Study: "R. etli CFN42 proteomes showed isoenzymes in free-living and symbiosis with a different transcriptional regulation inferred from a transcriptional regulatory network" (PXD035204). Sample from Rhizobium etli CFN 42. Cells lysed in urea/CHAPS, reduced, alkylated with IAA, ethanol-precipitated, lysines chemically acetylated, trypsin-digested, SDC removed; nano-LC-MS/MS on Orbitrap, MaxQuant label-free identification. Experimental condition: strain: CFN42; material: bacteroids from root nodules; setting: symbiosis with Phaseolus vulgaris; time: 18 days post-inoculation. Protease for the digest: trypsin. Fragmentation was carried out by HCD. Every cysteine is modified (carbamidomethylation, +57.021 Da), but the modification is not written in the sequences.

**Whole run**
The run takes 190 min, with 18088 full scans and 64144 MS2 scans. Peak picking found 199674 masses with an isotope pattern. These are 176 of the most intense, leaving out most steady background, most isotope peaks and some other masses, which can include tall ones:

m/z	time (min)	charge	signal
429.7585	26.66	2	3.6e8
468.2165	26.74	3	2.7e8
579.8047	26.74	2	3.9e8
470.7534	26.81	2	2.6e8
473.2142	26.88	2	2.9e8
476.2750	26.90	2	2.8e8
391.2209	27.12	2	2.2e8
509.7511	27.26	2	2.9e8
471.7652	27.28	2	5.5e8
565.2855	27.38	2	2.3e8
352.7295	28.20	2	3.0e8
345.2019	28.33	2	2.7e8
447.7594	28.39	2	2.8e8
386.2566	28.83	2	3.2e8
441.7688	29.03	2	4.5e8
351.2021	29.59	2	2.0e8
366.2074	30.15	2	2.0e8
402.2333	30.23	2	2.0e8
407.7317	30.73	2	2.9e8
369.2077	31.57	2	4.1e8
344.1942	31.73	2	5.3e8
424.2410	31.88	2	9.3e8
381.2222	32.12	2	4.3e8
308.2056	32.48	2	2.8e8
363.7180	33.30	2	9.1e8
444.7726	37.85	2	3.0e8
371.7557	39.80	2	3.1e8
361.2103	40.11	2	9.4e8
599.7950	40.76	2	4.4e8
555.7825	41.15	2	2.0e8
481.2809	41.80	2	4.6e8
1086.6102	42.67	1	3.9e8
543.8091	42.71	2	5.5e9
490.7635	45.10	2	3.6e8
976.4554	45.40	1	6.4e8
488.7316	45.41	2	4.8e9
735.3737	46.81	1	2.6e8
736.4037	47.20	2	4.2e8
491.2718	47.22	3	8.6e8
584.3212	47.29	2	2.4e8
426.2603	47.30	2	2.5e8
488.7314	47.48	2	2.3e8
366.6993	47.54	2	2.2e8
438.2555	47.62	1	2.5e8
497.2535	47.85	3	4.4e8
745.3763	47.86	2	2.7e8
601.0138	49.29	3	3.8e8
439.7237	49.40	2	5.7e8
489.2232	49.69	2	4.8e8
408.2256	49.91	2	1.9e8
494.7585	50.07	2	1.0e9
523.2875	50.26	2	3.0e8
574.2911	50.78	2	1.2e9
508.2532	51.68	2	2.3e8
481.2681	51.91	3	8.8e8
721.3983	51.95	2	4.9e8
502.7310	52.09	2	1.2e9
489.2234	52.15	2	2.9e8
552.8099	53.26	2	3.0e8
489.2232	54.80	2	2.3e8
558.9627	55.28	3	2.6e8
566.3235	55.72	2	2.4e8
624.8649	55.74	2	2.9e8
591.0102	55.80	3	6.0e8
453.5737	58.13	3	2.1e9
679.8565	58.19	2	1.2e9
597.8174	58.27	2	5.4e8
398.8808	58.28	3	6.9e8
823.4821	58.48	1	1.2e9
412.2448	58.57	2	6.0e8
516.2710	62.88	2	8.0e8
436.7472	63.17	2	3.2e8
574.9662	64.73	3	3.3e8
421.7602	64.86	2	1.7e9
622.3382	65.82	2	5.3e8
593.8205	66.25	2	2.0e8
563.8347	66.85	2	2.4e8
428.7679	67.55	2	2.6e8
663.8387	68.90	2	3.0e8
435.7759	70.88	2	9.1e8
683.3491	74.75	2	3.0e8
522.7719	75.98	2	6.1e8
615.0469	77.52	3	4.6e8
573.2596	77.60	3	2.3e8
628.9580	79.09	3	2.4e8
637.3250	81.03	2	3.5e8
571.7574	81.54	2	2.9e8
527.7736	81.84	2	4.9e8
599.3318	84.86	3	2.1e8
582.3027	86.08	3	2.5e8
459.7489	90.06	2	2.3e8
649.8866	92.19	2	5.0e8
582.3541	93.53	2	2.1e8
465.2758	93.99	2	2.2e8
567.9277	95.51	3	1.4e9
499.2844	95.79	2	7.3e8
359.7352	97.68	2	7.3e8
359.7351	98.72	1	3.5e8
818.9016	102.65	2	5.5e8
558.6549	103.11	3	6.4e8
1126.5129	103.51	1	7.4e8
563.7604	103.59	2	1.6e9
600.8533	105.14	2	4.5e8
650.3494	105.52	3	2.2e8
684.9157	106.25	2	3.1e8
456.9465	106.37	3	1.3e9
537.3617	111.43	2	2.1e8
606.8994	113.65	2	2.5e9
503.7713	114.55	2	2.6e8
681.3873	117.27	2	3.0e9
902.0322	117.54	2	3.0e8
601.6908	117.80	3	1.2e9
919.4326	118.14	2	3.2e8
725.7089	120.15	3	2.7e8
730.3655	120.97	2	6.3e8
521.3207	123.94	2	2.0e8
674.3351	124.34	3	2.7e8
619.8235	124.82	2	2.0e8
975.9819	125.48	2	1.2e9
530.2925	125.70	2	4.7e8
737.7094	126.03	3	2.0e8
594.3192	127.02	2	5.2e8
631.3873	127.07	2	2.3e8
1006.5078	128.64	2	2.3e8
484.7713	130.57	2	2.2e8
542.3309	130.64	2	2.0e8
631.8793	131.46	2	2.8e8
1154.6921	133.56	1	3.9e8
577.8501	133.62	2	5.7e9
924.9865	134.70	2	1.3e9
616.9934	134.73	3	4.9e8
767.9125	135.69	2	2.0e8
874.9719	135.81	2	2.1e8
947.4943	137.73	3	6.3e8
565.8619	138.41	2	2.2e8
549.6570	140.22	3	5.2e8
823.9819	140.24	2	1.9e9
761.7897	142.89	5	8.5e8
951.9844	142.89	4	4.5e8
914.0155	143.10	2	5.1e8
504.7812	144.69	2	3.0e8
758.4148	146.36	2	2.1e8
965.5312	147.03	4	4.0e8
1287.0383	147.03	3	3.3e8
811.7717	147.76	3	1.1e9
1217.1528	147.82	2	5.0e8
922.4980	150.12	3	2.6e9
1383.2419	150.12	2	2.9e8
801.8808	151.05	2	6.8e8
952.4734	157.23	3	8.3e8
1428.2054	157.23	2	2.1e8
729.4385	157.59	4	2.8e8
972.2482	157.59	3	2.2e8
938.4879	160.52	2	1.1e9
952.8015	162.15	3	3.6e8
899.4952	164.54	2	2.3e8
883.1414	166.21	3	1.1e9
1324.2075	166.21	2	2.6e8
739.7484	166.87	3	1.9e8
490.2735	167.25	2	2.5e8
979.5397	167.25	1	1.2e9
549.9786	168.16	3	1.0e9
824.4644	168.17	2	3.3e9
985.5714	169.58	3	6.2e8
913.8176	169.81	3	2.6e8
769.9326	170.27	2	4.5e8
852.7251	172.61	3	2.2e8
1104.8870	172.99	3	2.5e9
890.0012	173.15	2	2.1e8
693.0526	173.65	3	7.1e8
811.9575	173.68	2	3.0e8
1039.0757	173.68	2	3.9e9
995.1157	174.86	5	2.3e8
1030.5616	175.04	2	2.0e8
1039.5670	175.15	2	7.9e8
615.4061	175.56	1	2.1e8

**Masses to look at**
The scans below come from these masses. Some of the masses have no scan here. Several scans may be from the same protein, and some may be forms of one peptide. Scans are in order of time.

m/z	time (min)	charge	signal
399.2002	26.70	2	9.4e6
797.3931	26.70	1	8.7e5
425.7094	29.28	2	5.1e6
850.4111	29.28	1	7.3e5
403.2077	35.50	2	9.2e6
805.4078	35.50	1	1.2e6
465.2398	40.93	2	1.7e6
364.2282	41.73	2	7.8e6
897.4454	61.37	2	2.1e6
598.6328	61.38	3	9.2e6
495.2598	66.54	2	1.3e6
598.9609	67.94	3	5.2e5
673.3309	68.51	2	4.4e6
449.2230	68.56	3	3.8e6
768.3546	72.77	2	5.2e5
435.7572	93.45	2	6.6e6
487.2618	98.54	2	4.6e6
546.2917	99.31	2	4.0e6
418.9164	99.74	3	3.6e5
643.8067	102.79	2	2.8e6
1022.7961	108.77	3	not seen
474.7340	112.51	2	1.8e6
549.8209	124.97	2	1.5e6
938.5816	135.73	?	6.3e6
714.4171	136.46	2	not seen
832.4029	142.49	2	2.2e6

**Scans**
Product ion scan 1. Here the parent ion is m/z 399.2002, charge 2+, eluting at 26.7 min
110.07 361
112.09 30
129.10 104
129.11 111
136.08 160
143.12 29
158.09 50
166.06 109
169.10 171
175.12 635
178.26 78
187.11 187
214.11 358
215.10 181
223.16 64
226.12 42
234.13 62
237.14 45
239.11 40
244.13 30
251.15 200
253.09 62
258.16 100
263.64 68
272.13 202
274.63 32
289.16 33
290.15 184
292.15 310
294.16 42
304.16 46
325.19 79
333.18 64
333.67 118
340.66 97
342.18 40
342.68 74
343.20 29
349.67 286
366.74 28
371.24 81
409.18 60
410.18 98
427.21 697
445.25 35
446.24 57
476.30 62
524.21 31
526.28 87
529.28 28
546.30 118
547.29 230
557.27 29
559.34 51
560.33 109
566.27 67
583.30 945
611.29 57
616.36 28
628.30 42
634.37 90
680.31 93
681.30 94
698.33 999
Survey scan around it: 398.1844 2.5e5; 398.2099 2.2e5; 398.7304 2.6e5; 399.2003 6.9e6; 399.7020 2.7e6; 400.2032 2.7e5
Fragment ions:
  175.12 y1 +R
  290.15 y2 +D
  427.21 y3 +H
  526.28 y4 +V
  263.64 y4++
  583.30 y5 +G
  292.15 y5++
  698.33 y6 +D
  349.67 y6++
  215.10 b2 +VD
  272.13 b3 +G
  158.09 y1-NH3
  410.18 y3-NH3
  566.27 y5-NH3
  680.31 y6-H2O
  681.30 y6-NH3
  340.66 y6-H2O++
  187.11 a2
  244.13 a3
  237.14 internal VH
  253.09 internal HD
  294.16 internal GVH
  409.18 internal DGVH
  110.07 imm. H
  112.09 imm. R-NH3
Best hit: VDGVHDR
ID confidence: firm
Source protein: Phosphoglucosamine mutase (glmM, Q2K4M3)

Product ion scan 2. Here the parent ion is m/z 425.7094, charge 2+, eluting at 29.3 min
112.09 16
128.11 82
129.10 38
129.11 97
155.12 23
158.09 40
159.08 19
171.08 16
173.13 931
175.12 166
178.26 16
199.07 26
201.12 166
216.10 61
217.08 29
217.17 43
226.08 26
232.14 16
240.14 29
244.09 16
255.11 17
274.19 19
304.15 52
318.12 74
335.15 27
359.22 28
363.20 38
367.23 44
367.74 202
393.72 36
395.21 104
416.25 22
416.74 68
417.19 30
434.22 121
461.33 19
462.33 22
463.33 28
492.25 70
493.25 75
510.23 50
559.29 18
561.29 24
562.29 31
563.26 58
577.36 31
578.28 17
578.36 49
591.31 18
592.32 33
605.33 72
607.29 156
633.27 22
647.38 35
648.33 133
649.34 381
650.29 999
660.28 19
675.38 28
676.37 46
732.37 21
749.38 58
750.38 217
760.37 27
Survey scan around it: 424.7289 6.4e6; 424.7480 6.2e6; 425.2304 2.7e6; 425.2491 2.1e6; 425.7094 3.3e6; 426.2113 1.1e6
Fragment ions:
  175.12 y1 +R
  335.15 y2 +C
  434.22 y3 +V
  563.26 y4 +E
  650.29 y5 +S
  201.12 b2 +TV
  158.09 y1-NH3
  318.12 y2-NH3
  633.27 y5-NH3
  173.13 a2
  199.07 internal SE-H2O
  217.08 internal SE
  112.09 imm. R-NH3
Best hit: TVSEVCR
ID confidence: firm
Source protein: Phosphoglucosamine mutase (glmM, Q2K4M3)

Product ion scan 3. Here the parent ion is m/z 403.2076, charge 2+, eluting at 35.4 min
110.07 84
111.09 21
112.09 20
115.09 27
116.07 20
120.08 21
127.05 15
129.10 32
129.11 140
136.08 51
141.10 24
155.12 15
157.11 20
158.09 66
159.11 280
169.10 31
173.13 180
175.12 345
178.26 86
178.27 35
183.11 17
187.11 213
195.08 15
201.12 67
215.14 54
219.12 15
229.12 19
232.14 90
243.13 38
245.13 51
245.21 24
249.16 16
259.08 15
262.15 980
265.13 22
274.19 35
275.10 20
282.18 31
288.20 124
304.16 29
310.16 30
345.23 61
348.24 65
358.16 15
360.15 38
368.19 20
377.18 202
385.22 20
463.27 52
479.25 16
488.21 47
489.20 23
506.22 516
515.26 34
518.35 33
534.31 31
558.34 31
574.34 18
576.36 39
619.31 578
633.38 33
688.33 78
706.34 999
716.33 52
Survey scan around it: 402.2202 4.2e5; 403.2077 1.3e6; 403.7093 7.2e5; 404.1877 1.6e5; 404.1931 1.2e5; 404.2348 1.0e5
Fragment ions:
  175.12 y1 +R
  262.15 y2 +S
  377.18 y3 +D
  506.22 y4 +E
  619.31 y5 +I
  310.16 y5++
  706.34 y6 +S
  187.11 b2 +VS
  157.11 y1-H2O
  158.09 y1-NH3
  245.13 y2-NH3
  360.15 y3-NH3
  488.21 y4-H2O
  489.20 y4-NH3
  688.33 y6-H2O
  169.10 b2-H2O
  282.18 b3-H2O
  159.11 a2
  173.13 internal SI-CO
  183.11 internal SI-H2O
  201.12 internal SI
  215.14 internal IE-CO
  243.13 internal IE
  358.16 internal IED
  112.09 imm. R-NH3
Best hit: VSIEDSR
ID confidence: firm
Source protein: histidine kinase (phoR, Q2KCV9)

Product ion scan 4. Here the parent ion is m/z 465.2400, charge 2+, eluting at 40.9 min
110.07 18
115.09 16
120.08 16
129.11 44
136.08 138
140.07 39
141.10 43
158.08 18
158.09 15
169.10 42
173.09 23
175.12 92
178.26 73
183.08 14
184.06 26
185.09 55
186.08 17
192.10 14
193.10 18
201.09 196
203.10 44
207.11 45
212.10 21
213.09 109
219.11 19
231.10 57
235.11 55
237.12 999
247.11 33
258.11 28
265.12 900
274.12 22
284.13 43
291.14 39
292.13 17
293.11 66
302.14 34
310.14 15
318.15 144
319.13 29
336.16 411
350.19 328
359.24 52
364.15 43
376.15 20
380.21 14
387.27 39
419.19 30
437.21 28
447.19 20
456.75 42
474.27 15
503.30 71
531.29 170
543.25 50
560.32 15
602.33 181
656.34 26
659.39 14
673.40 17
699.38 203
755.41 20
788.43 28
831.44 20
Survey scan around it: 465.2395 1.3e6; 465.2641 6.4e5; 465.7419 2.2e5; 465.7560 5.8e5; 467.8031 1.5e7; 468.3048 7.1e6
Fragment ions:
  175.12 y1 +R
  359.24 y3 +AL
  474.27 y4 +D
  531.29 y5 +G
  602.33 y6 +A
  699.38 y7 +P
  350.19 y7++
  231.10 b2 +ET
  158.09 y1-NH3
  213.09 b2-H2O
  310.14 b3-H2O
  203.10 a2
Best hit: ETPAGDALR
ID confidence: firm
Source protein: Phospholipase D (RHE_CH00819, Q2KC06)

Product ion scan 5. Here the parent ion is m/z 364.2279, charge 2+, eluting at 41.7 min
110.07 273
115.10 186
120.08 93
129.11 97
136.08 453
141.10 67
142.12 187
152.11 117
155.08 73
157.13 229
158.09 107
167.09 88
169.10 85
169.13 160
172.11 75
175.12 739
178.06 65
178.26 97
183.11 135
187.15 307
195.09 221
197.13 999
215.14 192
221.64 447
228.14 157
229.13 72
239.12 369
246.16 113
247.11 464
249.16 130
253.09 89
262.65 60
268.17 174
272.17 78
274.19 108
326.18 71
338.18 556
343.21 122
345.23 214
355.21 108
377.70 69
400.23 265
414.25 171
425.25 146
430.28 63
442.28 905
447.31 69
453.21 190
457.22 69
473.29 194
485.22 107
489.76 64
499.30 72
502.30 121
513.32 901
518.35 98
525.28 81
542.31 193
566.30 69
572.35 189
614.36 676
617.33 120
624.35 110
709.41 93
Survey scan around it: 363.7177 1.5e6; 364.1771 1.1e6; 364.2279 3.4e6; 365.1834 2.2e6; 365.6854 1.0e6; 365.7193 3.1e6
Fragment ions:
  175.12 y1 +R
  246.16 y2 +A
  345.23 y3 +V
  442.28 y4 +P
  221.64 y4++
  513.32 y5 +A
  614.36 y6 +T
  215.14 b2 +LT
  158.09 y1-NH3
  229.13 y2-NH3
  425.25 y4-NH3
  197.13 b2-H2O
  268.17 b3-H2O
  187.15 a2
  141.10 internal AP-CO
  169.10 internal AP
Best hit: LTAPVAR
ID confidence: firm
Source protein: Hypothetical conserved protein (RHE_CH02426, Q2K7I2)

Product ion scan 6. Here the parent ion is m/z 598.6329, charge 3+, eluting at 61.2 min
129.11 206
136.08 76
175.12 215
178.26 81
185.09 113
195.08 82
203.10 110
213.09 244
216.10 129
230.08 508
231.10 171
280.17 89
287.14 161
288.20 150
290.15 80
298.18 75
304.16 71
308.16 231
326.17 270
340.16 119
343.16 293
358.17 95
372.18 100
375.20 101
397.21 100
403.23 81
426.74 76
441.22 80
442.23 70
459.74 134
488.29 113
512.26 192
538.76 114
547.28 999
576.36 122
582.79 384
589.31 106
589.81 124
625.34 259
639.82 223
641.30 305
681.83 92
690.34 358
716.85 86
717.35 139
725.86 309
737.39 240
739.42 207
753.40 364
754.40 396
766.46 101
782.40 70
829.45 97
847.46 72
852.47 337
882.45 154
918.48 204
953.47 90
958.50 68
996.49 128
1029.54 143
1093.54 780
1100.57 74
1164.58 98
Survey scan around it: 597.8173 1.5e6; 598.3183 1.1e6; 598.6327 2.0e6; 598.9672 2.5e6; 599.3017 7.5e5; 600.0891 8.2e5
Fragment ions:
  175.12 y1 +R
  304.16 y2 +E
  375.20 y3 +A
  512.26 y4 +H
  641.30 y5 +E
  882.45 y7 +QI
  996.49 y8 +N
  1093.54 y9 +P
  547.28 y9++
  1164.58 y10 +A
  582.79 y10++
  639.82 y11++ +N
  690.34 y12++ +T
  725.86 y13++ +A
  782.40 y14++ +I
  231.10 b2 +ET
  287.14 y2-NH3
  358.17 y3-NH3
  538.76 y9-NH3++
  681.83 y12-NH3++
  716.85 y13-H2O++
  717.35 y13-NH3++
  213.09 b2-H2O
  326.17 b3-H2O
  397.21 b4-H2O
  203.10 a2
  216.10 internal TN
  340.16 internal PNQ
Best hit: ETIATNAPNQIEHAER
ID confidence: firm
Source protein: histidine kinase (phoR, Q2KCV9)
Another precursor seems to contribute: DNIVQHAELR [z=2] - b2 230.08, y2 288.20, b3 343.16, b4 442.23, y4 488.29, y5 625.34, y6 753.40, y7 852.47

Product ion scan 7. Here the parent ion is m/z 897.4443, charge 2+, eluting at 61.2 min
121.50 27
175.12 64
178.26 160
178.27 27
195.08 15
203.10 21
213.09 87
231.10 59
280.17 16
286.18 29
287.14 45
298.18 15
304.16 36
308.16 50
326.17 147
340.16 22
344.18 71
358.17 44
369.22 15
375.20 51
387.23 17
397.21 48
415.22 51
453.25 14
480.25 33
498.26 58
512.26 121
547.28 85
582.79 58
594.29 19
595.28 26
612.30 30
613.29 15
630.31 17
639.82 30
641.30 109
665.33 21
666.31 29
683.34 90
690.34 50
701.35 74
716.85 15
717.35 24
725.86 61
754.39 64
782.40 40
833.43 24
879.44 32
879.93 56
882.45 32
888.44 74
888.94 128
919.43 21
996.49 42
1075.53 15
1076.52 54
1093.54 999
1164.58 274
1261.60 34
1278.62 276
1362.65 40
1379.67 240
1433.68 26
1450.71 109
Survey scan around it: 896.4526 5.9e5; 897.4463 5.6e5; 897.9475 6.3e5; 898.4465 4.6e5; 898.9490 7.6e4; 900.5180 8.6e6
The same neutral mass as scan 6, in a different charge state and at about the same time. Recurring here: scan 6's y9, y9++, y10, y10++, y11++, y12++, y13++ and y14++.
Fragment ions:
  175.12 y1 +R
  304.16 y2 +E
  375.20 y3 +A
  512.26 y4 +H
  641.30 y5 +E
  754.39 y6 +I
  882.45 y7 +Q
  996.49 y8 +N
  1093.54 y9 +P
  547.28 y9++
  1164.58 y10 +A
  582.79 y10++
  1278.62 y11 +N
  639.82 y11++
  1379.67 y12 +T
  690.34 y12++
  1450.71 y13 +A
  725.86 y13++
  782.40 y14++ +I
  231.10 b2 +ET
  344.18 b3 +I
  415.22 b4 +A
  630.31 b6 +TN
  701.35 b7 +A
  287.14 y2-NH3
  358.17 y3-NH3
  1075.53 y9-H2O
  1076.52 y9-NH3
  1261.60 y11-NH3
  1362.65 y12-NH3
  1433.68 y13-NH3
  716.85 y13-H2O++
  717.35 y13-NH3++
  213.09 b2-H2O
  326.17 b3-H2O
  397.21 b4-H2O
  498.26 b5-H2O
  612.30 b6-H2O
  613.29 b6-NH3
  683.34 b7-H2O
  203.10 a2
  387.23 a4
  888.44 p-H2O++
  888.94 p-NH3++
  286.18 internal TIA
  340.16 internal PNQ
  453.25 internal PNQI
Best hit: ETIATNAPNQIEHAER
ID confidence: firm
Source protein: histidine kinase (phoR, Q2KCV9)

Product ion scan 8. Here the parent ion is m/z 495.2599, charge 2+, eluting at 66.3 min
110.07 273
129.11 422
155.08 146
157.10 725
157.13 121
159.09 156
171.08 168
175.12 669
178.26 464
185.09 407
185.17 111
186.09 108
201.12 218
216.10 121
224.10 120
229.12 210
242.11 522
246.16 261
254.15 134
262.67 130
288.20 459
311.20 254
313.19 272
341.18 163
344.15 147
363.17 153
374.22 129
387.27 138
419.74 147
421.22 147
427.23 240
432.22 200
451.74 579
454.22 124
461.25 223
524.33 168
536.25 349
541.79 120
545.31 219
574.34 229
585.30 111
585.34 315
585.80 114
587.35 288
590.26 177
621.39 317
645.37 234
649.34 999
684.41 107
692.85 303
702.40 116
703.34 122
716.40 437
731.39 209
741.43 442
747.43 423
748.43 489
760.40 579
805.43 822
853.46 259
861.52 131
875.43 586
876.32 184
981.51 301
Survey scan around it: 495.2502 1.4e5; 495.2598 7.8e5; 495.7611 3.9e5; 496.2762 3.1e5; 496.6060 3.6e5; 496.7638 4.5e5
Fragment ions:
  175.12 y1 +R
  421.22 y3 +M(+15.99)V
  536.25 y4 +D
  649.34 y5 +L
  805.43 y7 +GV
  451.74 y8++ +P
  185.09 b2 +SP
  242.11 b3 +G
  341.18 b4 +V
  684.41 y6-CH4SO
  741.43 y7-CH4SO
  419.74 y8-CH4SO++
  224.10 b3-H2O
  157.10 a2
  313.19 a4
  254.15 internal PGV
Best hit: SPGVLDM(+15.99)VR
ID confidence: firm
Source protein: histidine kinase (phoR, Q2KCV9)
Another precursor seems to contribute: IDDALNATR [z=2] - b2 229.12, b3 344.15, y4 461.25, y5 574.34, y6 645.37, y7 760.40, y8 875.43

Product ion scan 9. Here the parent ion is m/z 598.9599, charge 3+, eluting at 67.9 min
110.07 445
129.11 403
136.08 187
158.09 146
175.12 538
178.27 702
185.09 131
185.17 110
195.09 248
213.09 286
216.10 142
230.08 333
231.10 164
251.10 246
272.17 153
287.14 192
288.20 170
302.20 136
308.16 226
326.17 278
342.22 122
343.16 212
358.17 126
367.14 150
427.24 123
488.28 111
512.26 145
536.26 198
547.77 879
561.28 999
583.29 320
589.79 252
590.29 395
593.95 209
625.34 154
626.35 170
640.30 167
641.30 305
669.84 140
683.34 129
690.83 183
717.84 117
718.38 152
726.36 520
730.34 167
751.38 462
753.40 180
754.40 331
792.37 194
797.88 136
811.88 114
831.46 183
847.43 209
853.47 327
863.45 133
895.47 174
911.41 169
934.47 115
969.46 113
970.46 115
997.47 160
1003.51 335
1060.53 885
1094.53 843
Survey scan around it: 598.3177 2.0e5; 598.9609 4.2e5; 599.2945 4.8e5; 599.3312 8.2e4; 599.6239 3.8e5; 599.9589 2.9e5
Relative to scan 6, this peptide measures about 0.98 Da heavier. Shared peaks include that scan's b2, y1, y4 and y5. Shifted by that mass, divided by the ion's charge: scan 6's y8 to 997.47, y9 to 1094.53, y9++ to 547.77, y10++ to 583.29, y11++ to 640.30.
Fragment ions:
  175.12 y1 +R
  512.26 y4 +HAE
  641.30 y5 +E
  997.47 y8 +N(+0.98)QI
  1094.53 y9 +P
  547.77 y9++
  583.29 y10++ +A
  640.30 y11++ +N
  690.83 y12++ +T
  726.36 y13++ +A
  231.10 b2 +ET
  158.09 y1-NH3
  287.14 y2-NH3
  358.17 y3-NH3
  717.84 y13-NH3++
  213.09 b2-H2O
  326.17 b3-H2O
  683.34 b7-H2O
  110.07 imm. H
Best hit: ETIATNAPN(+0.98)QIEHAER
ID confidence: tentative
Not ruled out: ETIATNAPNQ(+0.98)IEHAER (tentative)
The doubt is over which residue is modified.
Source protein: histidine kinase (phoR, Q2KCV9)

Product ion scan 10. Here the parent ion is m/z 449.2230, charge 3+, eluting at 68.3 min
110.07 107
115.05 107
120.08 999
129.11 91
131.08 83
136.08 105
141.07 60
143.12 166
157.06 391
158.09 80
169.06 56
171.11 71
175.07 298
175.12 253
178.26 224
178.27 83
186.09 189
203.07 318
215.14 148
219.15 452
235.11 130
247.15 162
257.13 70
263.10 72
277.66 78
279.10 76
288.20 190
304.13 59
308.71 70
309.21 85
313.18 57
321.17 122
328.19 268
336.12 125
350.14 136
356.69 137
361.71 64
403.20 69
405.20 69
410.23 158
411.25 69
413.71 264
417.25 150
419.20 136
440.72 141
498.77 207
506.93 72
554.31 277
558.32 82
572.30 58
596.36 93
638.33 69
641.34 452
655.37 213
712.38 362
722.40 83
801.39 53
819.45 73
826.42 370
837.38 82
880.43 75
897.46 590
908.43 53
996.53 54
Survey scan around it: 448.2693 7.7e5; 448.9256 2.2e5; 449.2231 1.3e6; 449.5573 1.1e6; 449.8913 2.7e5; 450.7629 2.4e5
Fragment ions:
  175.12 y1 +R
  288.20 y2 +L
  417.25 y3 +E
  554.31 y4 +H
  277.66 y4++
  641.34 y5 +S
  321.17 y5++
  712.38 y6 +A
  356.69 y6++
  826.42 y7 +N
  413.71 y7++
  897.46 y8 +A
  996.53 y9 +V
  498.77 y9++
  572.30 y10++ +F
  203.07 b2 +SD
  350.14 b3 +F
  158.09 y1-NH3
  405.20 y7-NH3++
  880.43 y8-NH3
  440.72 y8-NH3++
  175.07 a2
  143.12 internal VA-CO
  171.11 internal VA
  186.09 internal AN
  219.15 internal FV-CO
  235.11 internal DF-CO
  247.15 internal FV
  257.13 internal ANA
  263.10 internal DF
  110.07 imm. H
  120.08 imm. F
Best hit: SDFVANASHELR
ID confidence: firm
Source protein: histidine kinase (phoR, Q2KCV9)

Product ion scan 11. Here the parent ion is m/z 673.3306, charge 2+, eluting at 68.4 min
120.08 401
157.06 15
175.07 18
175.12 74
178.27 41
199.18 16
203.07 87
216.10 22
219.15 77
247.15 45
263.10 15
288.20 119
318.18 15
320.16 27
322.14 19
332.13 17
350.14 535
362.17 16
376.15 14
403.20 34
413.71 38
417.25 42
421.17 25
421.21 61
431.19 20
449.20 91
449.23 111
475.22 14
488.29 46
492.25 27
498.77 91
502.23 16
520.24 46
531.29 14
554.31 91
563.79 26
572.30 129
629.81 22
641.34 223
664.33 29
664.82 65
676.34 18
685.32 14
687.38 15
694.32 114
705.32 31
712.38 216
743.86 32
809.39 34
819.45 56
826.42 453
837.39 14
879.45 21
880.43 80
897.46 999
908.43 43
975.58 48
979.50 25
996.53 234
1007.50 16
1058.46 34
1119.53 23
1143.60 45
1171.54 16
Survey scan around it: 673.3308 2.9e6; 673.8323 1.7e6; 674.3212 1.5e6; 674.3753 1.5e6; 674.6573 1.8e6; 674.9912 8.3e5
Same neutral mass as scan 10, at another charge and at about the same time. Recurring here: scan 10's y5, y6, y7, y7++, y8, y9, y9++ and y10++.
Fragment ions:
  175.12 y1 +R
  288.20 y2 +L
  417.25 y3 +E
  554.31 y4 +H
  641.34 y5 +S
  712.38 y6 +A
  826.42 y7 +N
  413.71 y7++
  897.46 y8 +A
  449.23 y8++
  996.53 y9 +V
  498.77 y9++
  1143.60 y10 +F
  572.30 y10++
  629.81 y11++ +D
  203.07 b2 +SD
  350.14 b3 +F
  449.20 b4 +V
  520.24 b5 +A
  705.32 b7 +NA
  1058.46 b10 +SHE
  1171.54 b11 +L
  809.39 y7-NH3
  879.45 y8-H2O
  880.43 y8-NH3
  979.50 y9-NH3
  563.79 y10-NH3++
  332.13 b3-H2O
  431.19 b4-H2O
  502.23 b5-H2O
  175.07 a2
  322.14 a3
  421.21 a4
  492.25 a5
  664.33 p-H2O++
  664.82 p-NH3++
  219.15 internal FV-CO
  247.15 internal FV
  263.10 internal DF
  318.18 internal FVA
  362.17 internal DFV
  120.08 imm. F
Best hit: SDFVANASHELR
ID confidence: firm
Source protein: histidine kinase (phoR, Q2KCV9)

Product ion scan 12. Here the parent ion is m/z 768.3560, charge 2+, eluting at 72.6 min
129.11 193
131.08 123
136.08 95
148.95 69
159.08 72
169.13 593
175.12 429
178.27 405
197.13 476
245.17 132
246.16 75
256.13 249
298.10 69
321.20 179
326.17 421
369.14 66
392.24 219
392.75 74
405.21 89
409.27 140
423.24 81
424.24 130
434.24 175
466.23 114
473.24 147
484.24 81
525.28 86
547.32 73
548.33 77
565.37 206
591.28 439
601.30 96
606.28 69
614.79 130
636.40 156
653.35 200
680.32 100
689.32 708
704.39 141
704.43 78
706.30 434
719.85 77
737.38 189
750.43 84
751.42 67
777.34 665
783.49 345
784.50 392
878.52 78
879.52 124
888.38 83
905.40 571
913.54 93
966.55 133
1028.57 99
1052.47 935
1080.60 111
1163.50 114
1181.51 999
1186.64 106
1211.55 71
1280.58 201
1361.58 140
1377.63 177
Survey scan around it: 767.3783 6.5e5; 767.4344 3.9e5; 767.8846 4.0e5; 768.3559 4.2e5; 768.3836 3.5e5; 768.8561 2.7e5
Fragment ions:
  175.12 y1 +R
  405.21 y3 +TE
  591.28 y5 +GE
  706.30 y6 +D
  777.34 y7 +A
  905.40 y8 +Q
  1052.47 y9 +F
  1181.51 y10 +E
  1280.58 y11 +V
  1377.63 y12 +P
  689.32 y12++
  159.08 b2 +SA
  256.13 b3 +P
  484.24 b5 +VE
  1361.58 b13
  888.38 y8-NH3
  1163.50 y10-H2O
  680.32 y12-H2O++
  466.23 b5-H2O
  131.08 a2
  169.13 internal PV-CO
  197.13 internal PV
  326.17 internal PVE
  473.24 internal PVEF
  601.30 internal PVEFQ
Best hit: SAPVEFQADGETER
ID confidence: firm
Source protein: histidine kinase (phoR, Q2KCV9)

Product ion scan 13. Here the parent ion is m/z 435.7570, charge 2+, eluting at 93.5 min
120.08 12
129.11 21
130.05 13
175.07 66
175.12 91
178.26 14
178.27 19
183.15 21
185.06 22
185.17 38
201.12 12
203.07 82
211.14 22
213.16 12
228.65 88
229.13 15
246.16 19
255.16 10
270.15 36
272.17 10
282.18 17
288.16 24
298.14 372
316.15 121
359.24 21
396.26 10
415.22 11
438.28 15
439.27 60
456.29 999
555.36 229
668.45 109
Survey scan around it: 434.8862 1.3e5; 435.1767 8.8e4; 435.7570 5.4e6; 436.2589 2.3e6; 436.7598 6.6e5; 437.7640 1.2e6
Fragment ions:
  175.12 y1 +R
  246.16 y2 +A
  359.24 y3 +L
  456.29 y4 +P
  228.65 y4++
  555.36 y5 +V
  668.45 y6 +L
  203.07 b2 +DS
  316.15 b3 +L
  415.22 b4 +V
  229.13 y2-NH3
  438.28 y4-H2O
  439.27 y4-NH3
  185.06 b2-H2O
  298.14 b3-H2O
  175.07 a2
  288.16 a3
  183.15 internal PL-CO
  185.17 internal LV-CO
  201.12 internal SL
  211.14 internal PL
  213.16 internal LV
  282.18 internal PLA
Best hit: DSLVPLAR
ID confidence: firm
Source protein: histidine kinase (phoR, Q2KCV9)

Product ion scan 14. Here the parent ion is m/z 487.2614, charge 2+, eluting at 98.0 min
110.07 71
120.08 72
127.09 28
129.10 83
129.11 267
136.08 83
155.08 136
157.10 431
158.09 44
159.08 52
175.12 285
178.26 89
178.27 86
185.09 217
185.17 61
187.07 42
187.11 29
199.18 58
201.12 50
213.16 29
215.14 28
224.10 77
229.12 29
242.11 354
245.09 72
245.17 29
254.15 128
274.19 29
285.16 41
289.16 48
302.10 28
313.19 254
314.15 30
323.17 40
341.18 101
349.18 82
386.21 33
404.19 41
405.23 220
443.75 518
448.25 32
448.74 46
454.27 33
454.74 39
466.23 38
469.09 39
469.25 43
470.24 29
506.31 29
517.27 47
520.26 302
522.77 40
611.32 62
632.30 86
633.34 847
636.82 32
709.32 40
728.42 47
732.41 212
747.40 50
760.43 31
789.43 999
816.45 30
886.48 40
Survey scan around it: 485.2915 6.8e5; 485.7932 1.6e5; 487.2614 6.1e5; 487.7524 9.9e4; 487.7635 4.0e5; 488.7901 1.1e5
Compared with scan 8, the neutral mass is about 16.00 Da lighter. The peaks in common include that scan's b2, b3, b4 and y1. Shifted by that mass, divided by the ion's charge: scan 8's y3 to 405.23, y4 to 520.26, y5 to 633.34, y7 to 789.43, y8++ to 443.75.
Fragment ions:
  175.12 y1 +R
  274.19 y2 +V
  405.23 y3 +M
  520.26 y4 +D
  633.34 y5 +L
  732.41 y6 +V
  789.43 y7 +G
  886.48 y8 +P
  443.75 y8++
  185.09 b2 +SP
  242.11 b3 +G
  341.18 b4 +V
  454.27 b5 +L
  158.09 y1-NH3
  386.21 y7-H2O++
  224.10 b3-H2O
  323.17 b4-H2O
  157.10 a2
  313.19 a4
  127.09 internal PG-CO
  155.08 internal PG
  185.17 internal VL-CO
  201.12 internal LD-CO
  213.16 internal VL
  229.12 internal LD
  254.15 internal PGV
Best hit: SPGVLDMVR
ID confidence: firm
Source protein: histidine kinase (phoR, Q2KCV9)

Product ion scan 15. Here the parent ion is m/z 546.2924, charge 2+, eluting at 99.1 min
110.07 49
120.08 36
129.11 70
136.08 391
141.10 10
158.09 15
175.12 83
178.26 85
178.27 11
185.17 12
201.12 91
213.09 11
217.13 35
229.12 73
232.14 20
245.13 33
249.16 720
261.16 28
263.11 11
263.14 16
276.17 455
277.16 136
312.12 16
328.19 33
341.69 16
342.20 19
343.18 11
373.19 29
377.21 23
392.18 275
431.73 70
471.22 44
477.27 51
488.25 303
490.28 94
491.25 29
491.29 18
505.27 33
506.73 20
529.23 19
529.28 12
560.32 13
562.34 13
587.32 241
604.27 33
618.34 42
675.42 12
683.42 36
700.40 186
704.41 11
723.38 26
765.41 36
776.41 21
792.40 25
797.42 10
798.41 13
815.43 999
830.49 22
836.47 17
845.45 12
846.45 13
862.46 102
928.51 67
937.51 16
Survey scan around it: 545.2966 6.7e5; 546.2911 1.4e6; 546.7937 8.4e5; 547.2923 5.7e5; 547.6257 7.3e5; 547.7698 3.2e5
Fragment ions:
  175.12 y1 +R
  276.17 y2 +T
  488.25 y4 +PD
  587.32 y5 +V
  700.40 y6 +I
  815.43 y7 +D
  928.51 y8 +I
  277.16 b2 +YI
  392.18 b3 +D
  505.27 b4 +I
  158.09 y1-NH3
  373.19 y3-H2O
  471.22 y4-NH3
  797.42 y7-H2O
  798.41 b7-H2O
  249.16 a2
  477.27 a4
  213.09 internal PD
  328.19 internal DIV
  342.20 internal IDI
  136.08 imm. Y
Best hit: YIDIVPDTR
ID confidence: firm
Source protein: Hypothetical conserved protein (RHE_CH02426, Q2K7I2)
Another precursor seems to contribute: VEPFQPAFR [z=2] - b2 229.12, y4 490.28, y5 618.34, y6 765.41, y7 862.46

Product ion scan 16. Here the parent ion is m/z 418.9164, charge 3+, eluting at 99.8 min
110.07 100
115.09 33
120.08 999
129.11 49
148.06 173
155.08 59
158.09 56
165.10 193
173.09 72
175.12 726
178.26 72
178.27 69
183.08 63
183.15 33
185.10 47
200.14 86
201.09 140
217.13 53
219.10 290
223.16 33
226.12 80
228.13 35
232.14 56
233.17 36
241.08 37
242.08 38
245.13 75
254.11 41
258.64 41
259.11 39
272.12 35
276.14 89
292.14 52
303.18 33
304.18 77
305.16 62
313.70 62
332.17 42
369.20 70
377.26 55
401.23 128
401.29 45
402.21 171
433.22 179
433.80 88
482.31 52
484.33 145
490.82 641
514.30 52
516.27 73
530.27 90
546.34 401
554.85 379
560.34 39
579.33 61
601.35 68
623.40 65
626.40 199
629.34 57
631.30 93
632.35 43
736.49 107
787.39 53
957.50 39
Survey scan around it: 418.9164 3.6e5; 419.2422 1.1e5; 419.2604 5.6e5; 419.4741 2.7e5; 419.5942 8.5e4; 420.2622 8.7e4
Fragment ions:
  175.12 y1 +R
  401.29 y3 +LL
  626.40 y5 +PQ
  313.70 y5++
  304.18 b2 +RF
  433.22 b3 +E
  530.27 b4 +P
  629.34 b5 +V
  158.09 y1-NH3
  601.35 a5
  120.08 imm. F
Best hit: RFEPVPQLLR
ID confidence: firm
Source protein: Phosphoglucosamine mutase (glmM, Q2K4M3)
Another precursor seems to contribute: EAIGPHIGIGVDFHGR [z=4] - b2 201.09, y2 232.14, y3 369.20, y4 516.27, y5 631.30, y7 787.39, y9 957.50

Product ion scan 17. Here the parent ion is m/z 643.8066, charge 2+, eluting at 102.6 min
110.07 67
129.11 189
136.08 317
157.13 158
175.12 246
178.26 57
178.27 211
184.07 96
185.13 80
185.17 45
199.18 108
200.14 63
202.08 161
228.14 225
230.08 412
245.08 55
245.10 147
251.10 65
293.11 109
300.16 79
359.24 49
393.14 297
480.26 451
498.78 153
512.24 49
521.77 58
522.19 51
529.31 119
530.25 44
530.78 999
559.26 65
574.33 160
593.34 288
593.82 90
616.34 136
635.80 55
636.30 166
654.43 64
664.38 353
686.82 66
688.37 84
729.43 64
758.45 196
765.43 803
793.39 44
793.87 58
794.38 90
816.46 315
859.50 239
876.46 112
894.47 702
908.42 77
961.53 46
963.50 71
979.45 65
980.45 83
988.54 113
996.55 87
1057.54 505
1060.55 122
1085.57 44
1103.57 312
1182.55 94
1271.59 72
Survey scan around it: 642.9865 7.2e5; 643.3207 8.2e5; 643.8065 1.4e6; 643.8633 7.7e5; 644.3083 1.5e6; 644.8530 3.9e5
Fragment ions:
  175.12 y1 +R
  480.26 y4 +GTF
  593.34 y5 +I
  664.38 y6 +A
  765.43 y7 +T
  894.47 y8 +E
  1057.54 y9 +Y
  230.08 b2 +ND
  393.14 b3 +Y
  522.19 b4 +E
  876.46 y8-H2O
  202.08 a2
  293.11 internal YE
  136.08 imm. Y
Best hit: NDYETAIGTFR
ID confidence: firm
Source protein: tRNA uridine(34) hydroxylase (trhO, Q2K443)
Another precursor seems to contribute: ALDETIASQALR [z=2] - b2 185.13, b3 300.16, y3 359.24, b5 530.25, y5 574.33, y7 758.45, y8 859.50, y9 988.54, y10 1103.57

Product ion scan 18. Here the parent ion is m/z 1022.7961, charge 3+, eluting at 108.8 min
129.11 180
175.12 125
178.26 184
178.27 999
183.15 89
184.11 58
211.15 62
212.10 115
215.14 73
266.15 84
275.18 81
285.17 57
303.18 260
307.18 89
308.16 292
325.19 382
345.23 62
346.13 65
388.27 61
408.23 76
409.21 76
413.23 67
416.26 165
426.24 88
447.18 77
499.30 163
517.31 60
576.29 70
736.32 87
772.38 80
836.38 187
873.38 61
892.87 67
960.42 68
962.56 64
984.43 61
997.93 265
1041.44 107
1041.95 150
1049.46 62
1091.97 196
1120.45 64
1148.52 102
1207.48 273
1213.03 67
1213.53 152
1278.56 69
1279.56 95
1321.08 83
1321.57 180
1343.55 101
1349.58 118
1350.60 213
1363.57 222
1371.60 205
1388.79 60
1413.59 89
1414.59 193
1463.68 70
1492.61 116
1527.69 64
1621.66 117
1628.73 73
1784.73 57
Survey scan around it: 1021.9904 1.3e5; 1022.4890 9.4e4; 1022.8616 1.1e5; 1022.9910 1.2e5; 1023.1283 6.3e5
Fragment ions:
  175.12 y1 +R
  413.23 y3 +HT
  576.29 y4 +Y
  736.32 y5 +C
  873.38 y6 +H
  960.42 y7 +S
  1120.45 y8 +C
  1207.48 y9 +S
  1363.57 y11 +GV
  1492.61 y12 +E
  1621.66 y13 +E
  1784.73 y14 +Y
  892.87 y14++
  997.93 y16++ +PL
  1041.44 y17++ +S
  1091.97 y18++ +T
  1148.52 y19++ +I
  1213.03 y20++ +E
  1321.08 y22++ +SE
  1371.60 y23++ +T
  212.10 b2 +NP
  325.19 b3 +I
  426.24 b4 +T
  307.18 b3-H2O
  308.16 b3-NH3
  408.23 b4-H2O
  409.21 b4-NH3
  184.11 a2
  183.15 internal PI-CO
  211.15 internal PI
  215.14 internal IT
  346.13 internal SEE
  447.18 internal TSEE
  1041.95 y17++ isotope
  1213.53 y20++ isotope
  1321.57 y22++ isotope
Best hit: NPITSEEITSPLYEEGVSCSHCYHTR
ID confidence: firm
Source protein: tRNA uridine(34) hydroxylase (trhO, Q2K443)

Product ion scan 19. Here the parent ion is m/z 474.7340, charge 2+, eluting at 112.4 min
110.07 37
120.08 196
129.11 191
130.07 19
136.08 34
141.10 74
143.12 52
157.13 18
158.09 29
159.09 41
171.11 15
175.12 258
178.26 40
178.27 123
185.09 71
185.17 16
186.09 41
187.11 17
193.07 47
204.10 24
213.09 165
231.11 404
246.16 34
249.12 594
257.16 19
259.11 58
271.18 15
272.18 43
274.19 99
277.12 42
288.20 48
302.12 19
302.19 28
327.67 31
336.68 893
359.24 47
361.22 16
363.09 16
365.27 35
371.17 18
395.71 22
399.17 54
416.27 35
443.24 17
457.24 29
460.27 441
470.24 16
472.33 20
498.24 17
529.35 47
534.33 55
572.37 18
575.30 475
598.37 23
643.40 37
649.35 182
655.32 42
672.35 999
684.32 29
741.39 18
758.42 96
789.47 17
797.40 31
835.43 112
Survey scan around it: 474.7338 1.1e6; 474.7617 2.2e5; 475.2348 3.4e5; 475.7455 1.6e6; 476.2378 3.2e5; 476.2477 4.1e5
Fragment ions:
  175.12 y1 +R
  274.19 y2 +V
  460.27 y3 +W
  575.30 y4 +D
  672.35 y5 +P
  336.68 y5++
  277.12 b2 +EF
  158.09 y1-NH3
  257.16 y2-NH3
  443.24 y3-NH3
  655.32 y5-NH3
  327.67 y5-H2O++
  259.11 b2-H2O
  249.12 a2
  185.09 internal PD-CO
  213.09 internal PD
  302.12 internal DW
  399.17 internal PDW
  498.24 internal PDWV
  120.08 imm. F
  159.09 imm. W
Best hit: EFPDWVR
ID confidence: firm
Source protein: tRNA uridine(34) hydroxylase (trhO, Q2K443)

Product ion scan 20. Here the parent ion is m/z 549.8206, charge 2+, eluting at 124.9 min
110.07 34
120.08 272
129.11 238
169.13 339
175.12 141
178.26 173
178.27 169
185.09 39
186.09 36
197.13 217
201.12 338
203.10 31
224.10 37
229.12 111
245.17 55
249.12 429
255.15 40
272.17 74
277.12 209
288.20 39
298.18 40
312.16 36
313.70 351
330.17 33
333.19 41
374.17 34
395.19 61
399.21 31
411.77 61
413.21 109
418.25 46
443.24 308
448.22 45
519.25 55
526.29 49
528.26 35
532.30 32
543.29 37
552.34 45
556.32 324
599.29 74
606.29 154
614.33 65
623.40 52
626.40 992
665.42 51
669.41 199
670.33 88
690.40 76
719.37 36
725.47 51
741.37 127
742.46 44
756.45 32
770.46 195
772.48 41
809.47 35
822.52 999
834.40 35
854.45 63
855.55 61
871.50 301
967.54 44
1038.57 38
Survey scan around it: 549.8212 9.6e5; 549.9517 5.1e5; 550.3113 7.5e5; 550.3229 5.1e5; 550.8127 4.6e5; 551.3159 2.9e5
Compared with scan 16, the neutral mass is about 156.10 Da lighter. The peaks in common include that scan's y1, y5 and y5++. Moved by the same mass: scan 16's b3 to 277.12 (b2 here), b4 to 374.17 (b3 here).
Fragment ions:
  175.12 y1 +R
  288.20 y2 +L
  626.40 y5 +PQL
  313.70 y5++
  725.47 y6 +V
  822.52 y7 +P
  411.77 y7++
  277.12 b2 +FE
  374.17 b3 +P
  249.12 a2
  169.13 internal PV-CO
  197.13 internal PV
  120.08 imm. F
Best hit: FEPVPQLLR
ID confidence: firm
Source protein: Phosphoglucosamine mutase (glmM, Q2K4M3)
Another precursor seems to contribute: DITTLLGNPR [z=2] - b2 229.12, y2 272.17, b3 330.17, y4 443.24, y5 556.32, y6 669.41, y7 770.46, y8 871.50

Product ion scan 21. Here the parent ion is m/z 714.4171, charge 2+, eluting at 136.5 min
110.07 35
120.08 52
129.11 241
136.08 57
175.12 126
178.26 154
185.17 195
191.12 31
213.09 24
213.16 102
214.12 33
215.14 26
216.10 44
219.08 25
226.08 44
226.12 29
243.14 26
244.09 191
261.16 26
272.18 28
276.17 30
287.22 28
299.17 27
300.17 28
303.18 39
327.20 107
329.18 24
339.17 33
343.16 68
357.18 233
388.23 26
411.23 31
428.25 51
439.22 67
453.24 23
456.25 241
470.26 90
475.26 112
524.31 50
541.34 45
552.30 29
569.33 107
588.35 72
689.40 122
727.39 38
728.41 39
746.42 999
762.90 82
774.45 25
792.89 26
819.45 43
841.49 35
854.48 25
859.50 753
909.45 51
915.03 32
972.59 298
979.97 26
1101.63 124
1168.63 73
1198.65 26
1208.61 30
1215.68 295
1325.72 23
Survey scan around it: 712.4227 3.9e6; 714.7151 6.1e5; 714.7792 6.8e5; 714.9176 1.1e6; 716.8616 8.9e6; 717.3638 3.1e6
Fragment ions:
  175.12 y1 +R
  388.23 y3 +NV
  475.26 y4 +S
  588.35 y5 +I
  689.40 y6 +T
  746.42 y7 +G
  859.50 y8 +I
  972.59 y9 +L
  1101.63 y10 +E
  1215.68 y11 +N
  213.16 b2 +IV
  327.20 b3 +N
  456.25 b4 +E
  569.33 b5 +L
  728.41 y7-H2O
  841.49 y8-H2O
  1198.65 y11-NH3
  439.22 b4-NH3
  552.30 b5-NH3
  185.17 a2
  428.25 a4
  541.34 a5
  214.12 internal VN
  215.14 internal TI
  216.10 internal NE-CO
  226.08 internal NE-H2O
  243.14 internal EL
  244.09 internal NE
  339.17 internal NEL-H2O
  343.16 internal VNE
  357.18 internal NEL
  470.26 internal NELI
Best hit: IVNELIGTISNVR
ID confidence: firm
Source protein: Phosphoglucosamine mutase (glmM, Q2K4M3)

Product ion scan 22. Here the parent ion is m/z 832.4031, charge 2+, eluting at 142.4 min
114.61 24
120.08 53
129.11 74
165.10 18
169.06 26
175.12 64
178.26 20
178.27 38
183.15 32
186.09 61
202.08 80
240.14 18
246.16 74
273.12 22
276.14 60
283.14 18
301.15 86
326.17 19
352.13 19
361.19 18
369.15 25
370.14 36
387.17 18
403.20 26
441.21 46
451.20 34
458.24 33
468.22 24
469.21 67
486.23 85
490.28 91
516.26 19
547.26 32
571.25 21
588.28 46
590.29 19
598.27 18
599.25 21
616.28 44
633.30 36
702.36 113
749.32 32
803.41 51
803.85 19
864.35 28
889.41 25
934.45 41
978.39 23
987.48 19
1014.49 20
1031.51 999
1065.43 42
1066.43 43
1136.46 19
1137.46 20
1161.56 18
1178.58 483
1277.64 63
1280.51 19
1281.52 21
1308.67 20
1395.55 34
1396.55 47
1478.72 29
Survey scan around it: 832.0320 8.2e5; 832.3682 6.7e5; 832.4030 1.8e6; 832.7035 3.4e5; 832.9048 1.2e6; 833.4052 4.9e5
Fragment ions:
  175.12 y1 +R
  490.28 y4 +LAM
  702.36 y6 +PD
  803.41 y7 +T
  934.45 y8 +M
  1031.51 y9 +P
  516.26 y9++
  1178.58 y10 +F
  1277.64 y11 +V
  1478.72 y13 +SN
  186.09 b2 +GQ
  273.12 b3 +S
  387.17 b4 +N
  486.23 b5 +V
  633.30 b6 +F
  588.28 y5-NH3
  1014.49 y9-NH3
  1161.56 y10-NH3
  169.06 b2-NH3
  369.15 b4-H2O
  370.14 b4-NH3
  468.22 b5-H2O
  469.21 b5-NH3
  616.28 b6-NH3
  458.24 a5
  202.08 internal SN
  283.14 internal SNV-H2O
  301.15 internal SNV
  326.17 internal PDL
  361.19 internal NVF
  120.08 imm. F
Best hit: GQSNVFPMTPDLAMR
ID confidence: firm
Source protein: Phosphoglucosamine mutase (glmM, Q2K4M3)

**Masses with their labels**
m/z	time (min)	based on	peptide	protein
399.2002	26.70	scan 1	VDGVHDR	glmM
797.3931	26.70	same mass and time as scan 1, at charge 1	VDGVHDR	glmM
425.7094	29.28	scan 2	TVSEVCR	glmM
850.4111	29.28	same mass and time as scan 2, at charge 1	TVSEVCR	glmM
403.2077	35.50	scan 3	VSIEDSR	phoR
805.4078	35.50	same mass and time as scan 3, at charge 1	VSIEDSR	phoR
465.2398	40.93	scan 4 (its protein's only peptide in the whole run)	ETPAGDALR	Phospholipase D (Q2KC06) (rests on one peptide)
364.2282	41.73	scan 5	LTAPVAR	Hypothetical conserved protein (Q2K7I2)
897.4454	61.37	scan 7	ETIATNAPNQIEHAER	phoR
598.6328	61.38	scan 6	ETIATNAPNQIEHAER	phoR
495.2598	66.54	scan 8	SPGVLDM(+15.99)VR	phoR
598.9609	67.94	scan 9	ETIATNAPN(+0.98)QIEHAER (site uncertain)	phoR
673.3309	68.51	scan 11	SDFVANASHELR	phoR
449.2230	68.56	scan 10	SDFVANASHELR	phoR
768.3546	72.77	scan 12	SAPVEFQADGETER	phoR
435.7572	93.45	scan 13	DSLVPLAR	phoR
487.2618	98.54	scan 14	SPGVLDMVR	phoR
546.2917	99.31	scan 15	YIDIVPDTR	Hypothetical conserved protein (Q2K7I2)
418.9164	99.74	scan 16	RFEPVPQLLR	glmM
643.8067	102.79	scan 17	NDYETAIGTFR	trhO
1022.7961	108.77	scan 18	NPITSEEITSPLYEEGVSCSHCYHTR	trhO
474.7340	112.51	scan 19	EFPDWVR	trhO
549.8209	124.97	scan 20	FEPVPQLLR	glmM
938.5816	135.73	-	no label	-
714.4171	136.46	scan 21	IVNELIGTISNVR	glmM
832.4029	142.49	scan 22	GQSNVFPMTPDLAMR	glmM

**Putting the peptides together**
- Scans 1, 2, 16, 20, 21 and 22: 6 peptides of Phosphoglucosamine mutase (glmM, Q2K4M3). These scans cover residues 13-27, 153-159, 361-377 and 435-447 of its 450 residues.
- Scans 3, 6, 7, 8, 9, 10, 11, 12, 13 and 14: 6 peptides of histidine kinase (phoR, Q2KCV9). These scans cover residues 81-105, 116-129, 149-160, 234-241 and 324-330 of its 369 residues.
- Scans 5 and 15: 2 peptides of Hypothetical conserved protein (RHE_CH02426, Q2K7I2). These scans cover residues 17-23 and 77-85 of its 158 residues.
- Scans 17, 18 and 19: 3 peptides of tRNA uridine(34) hydroxylase (trhO, Q2K443). These scans cover residues 141-151, 163-169 and 256-281 of its 309 residues.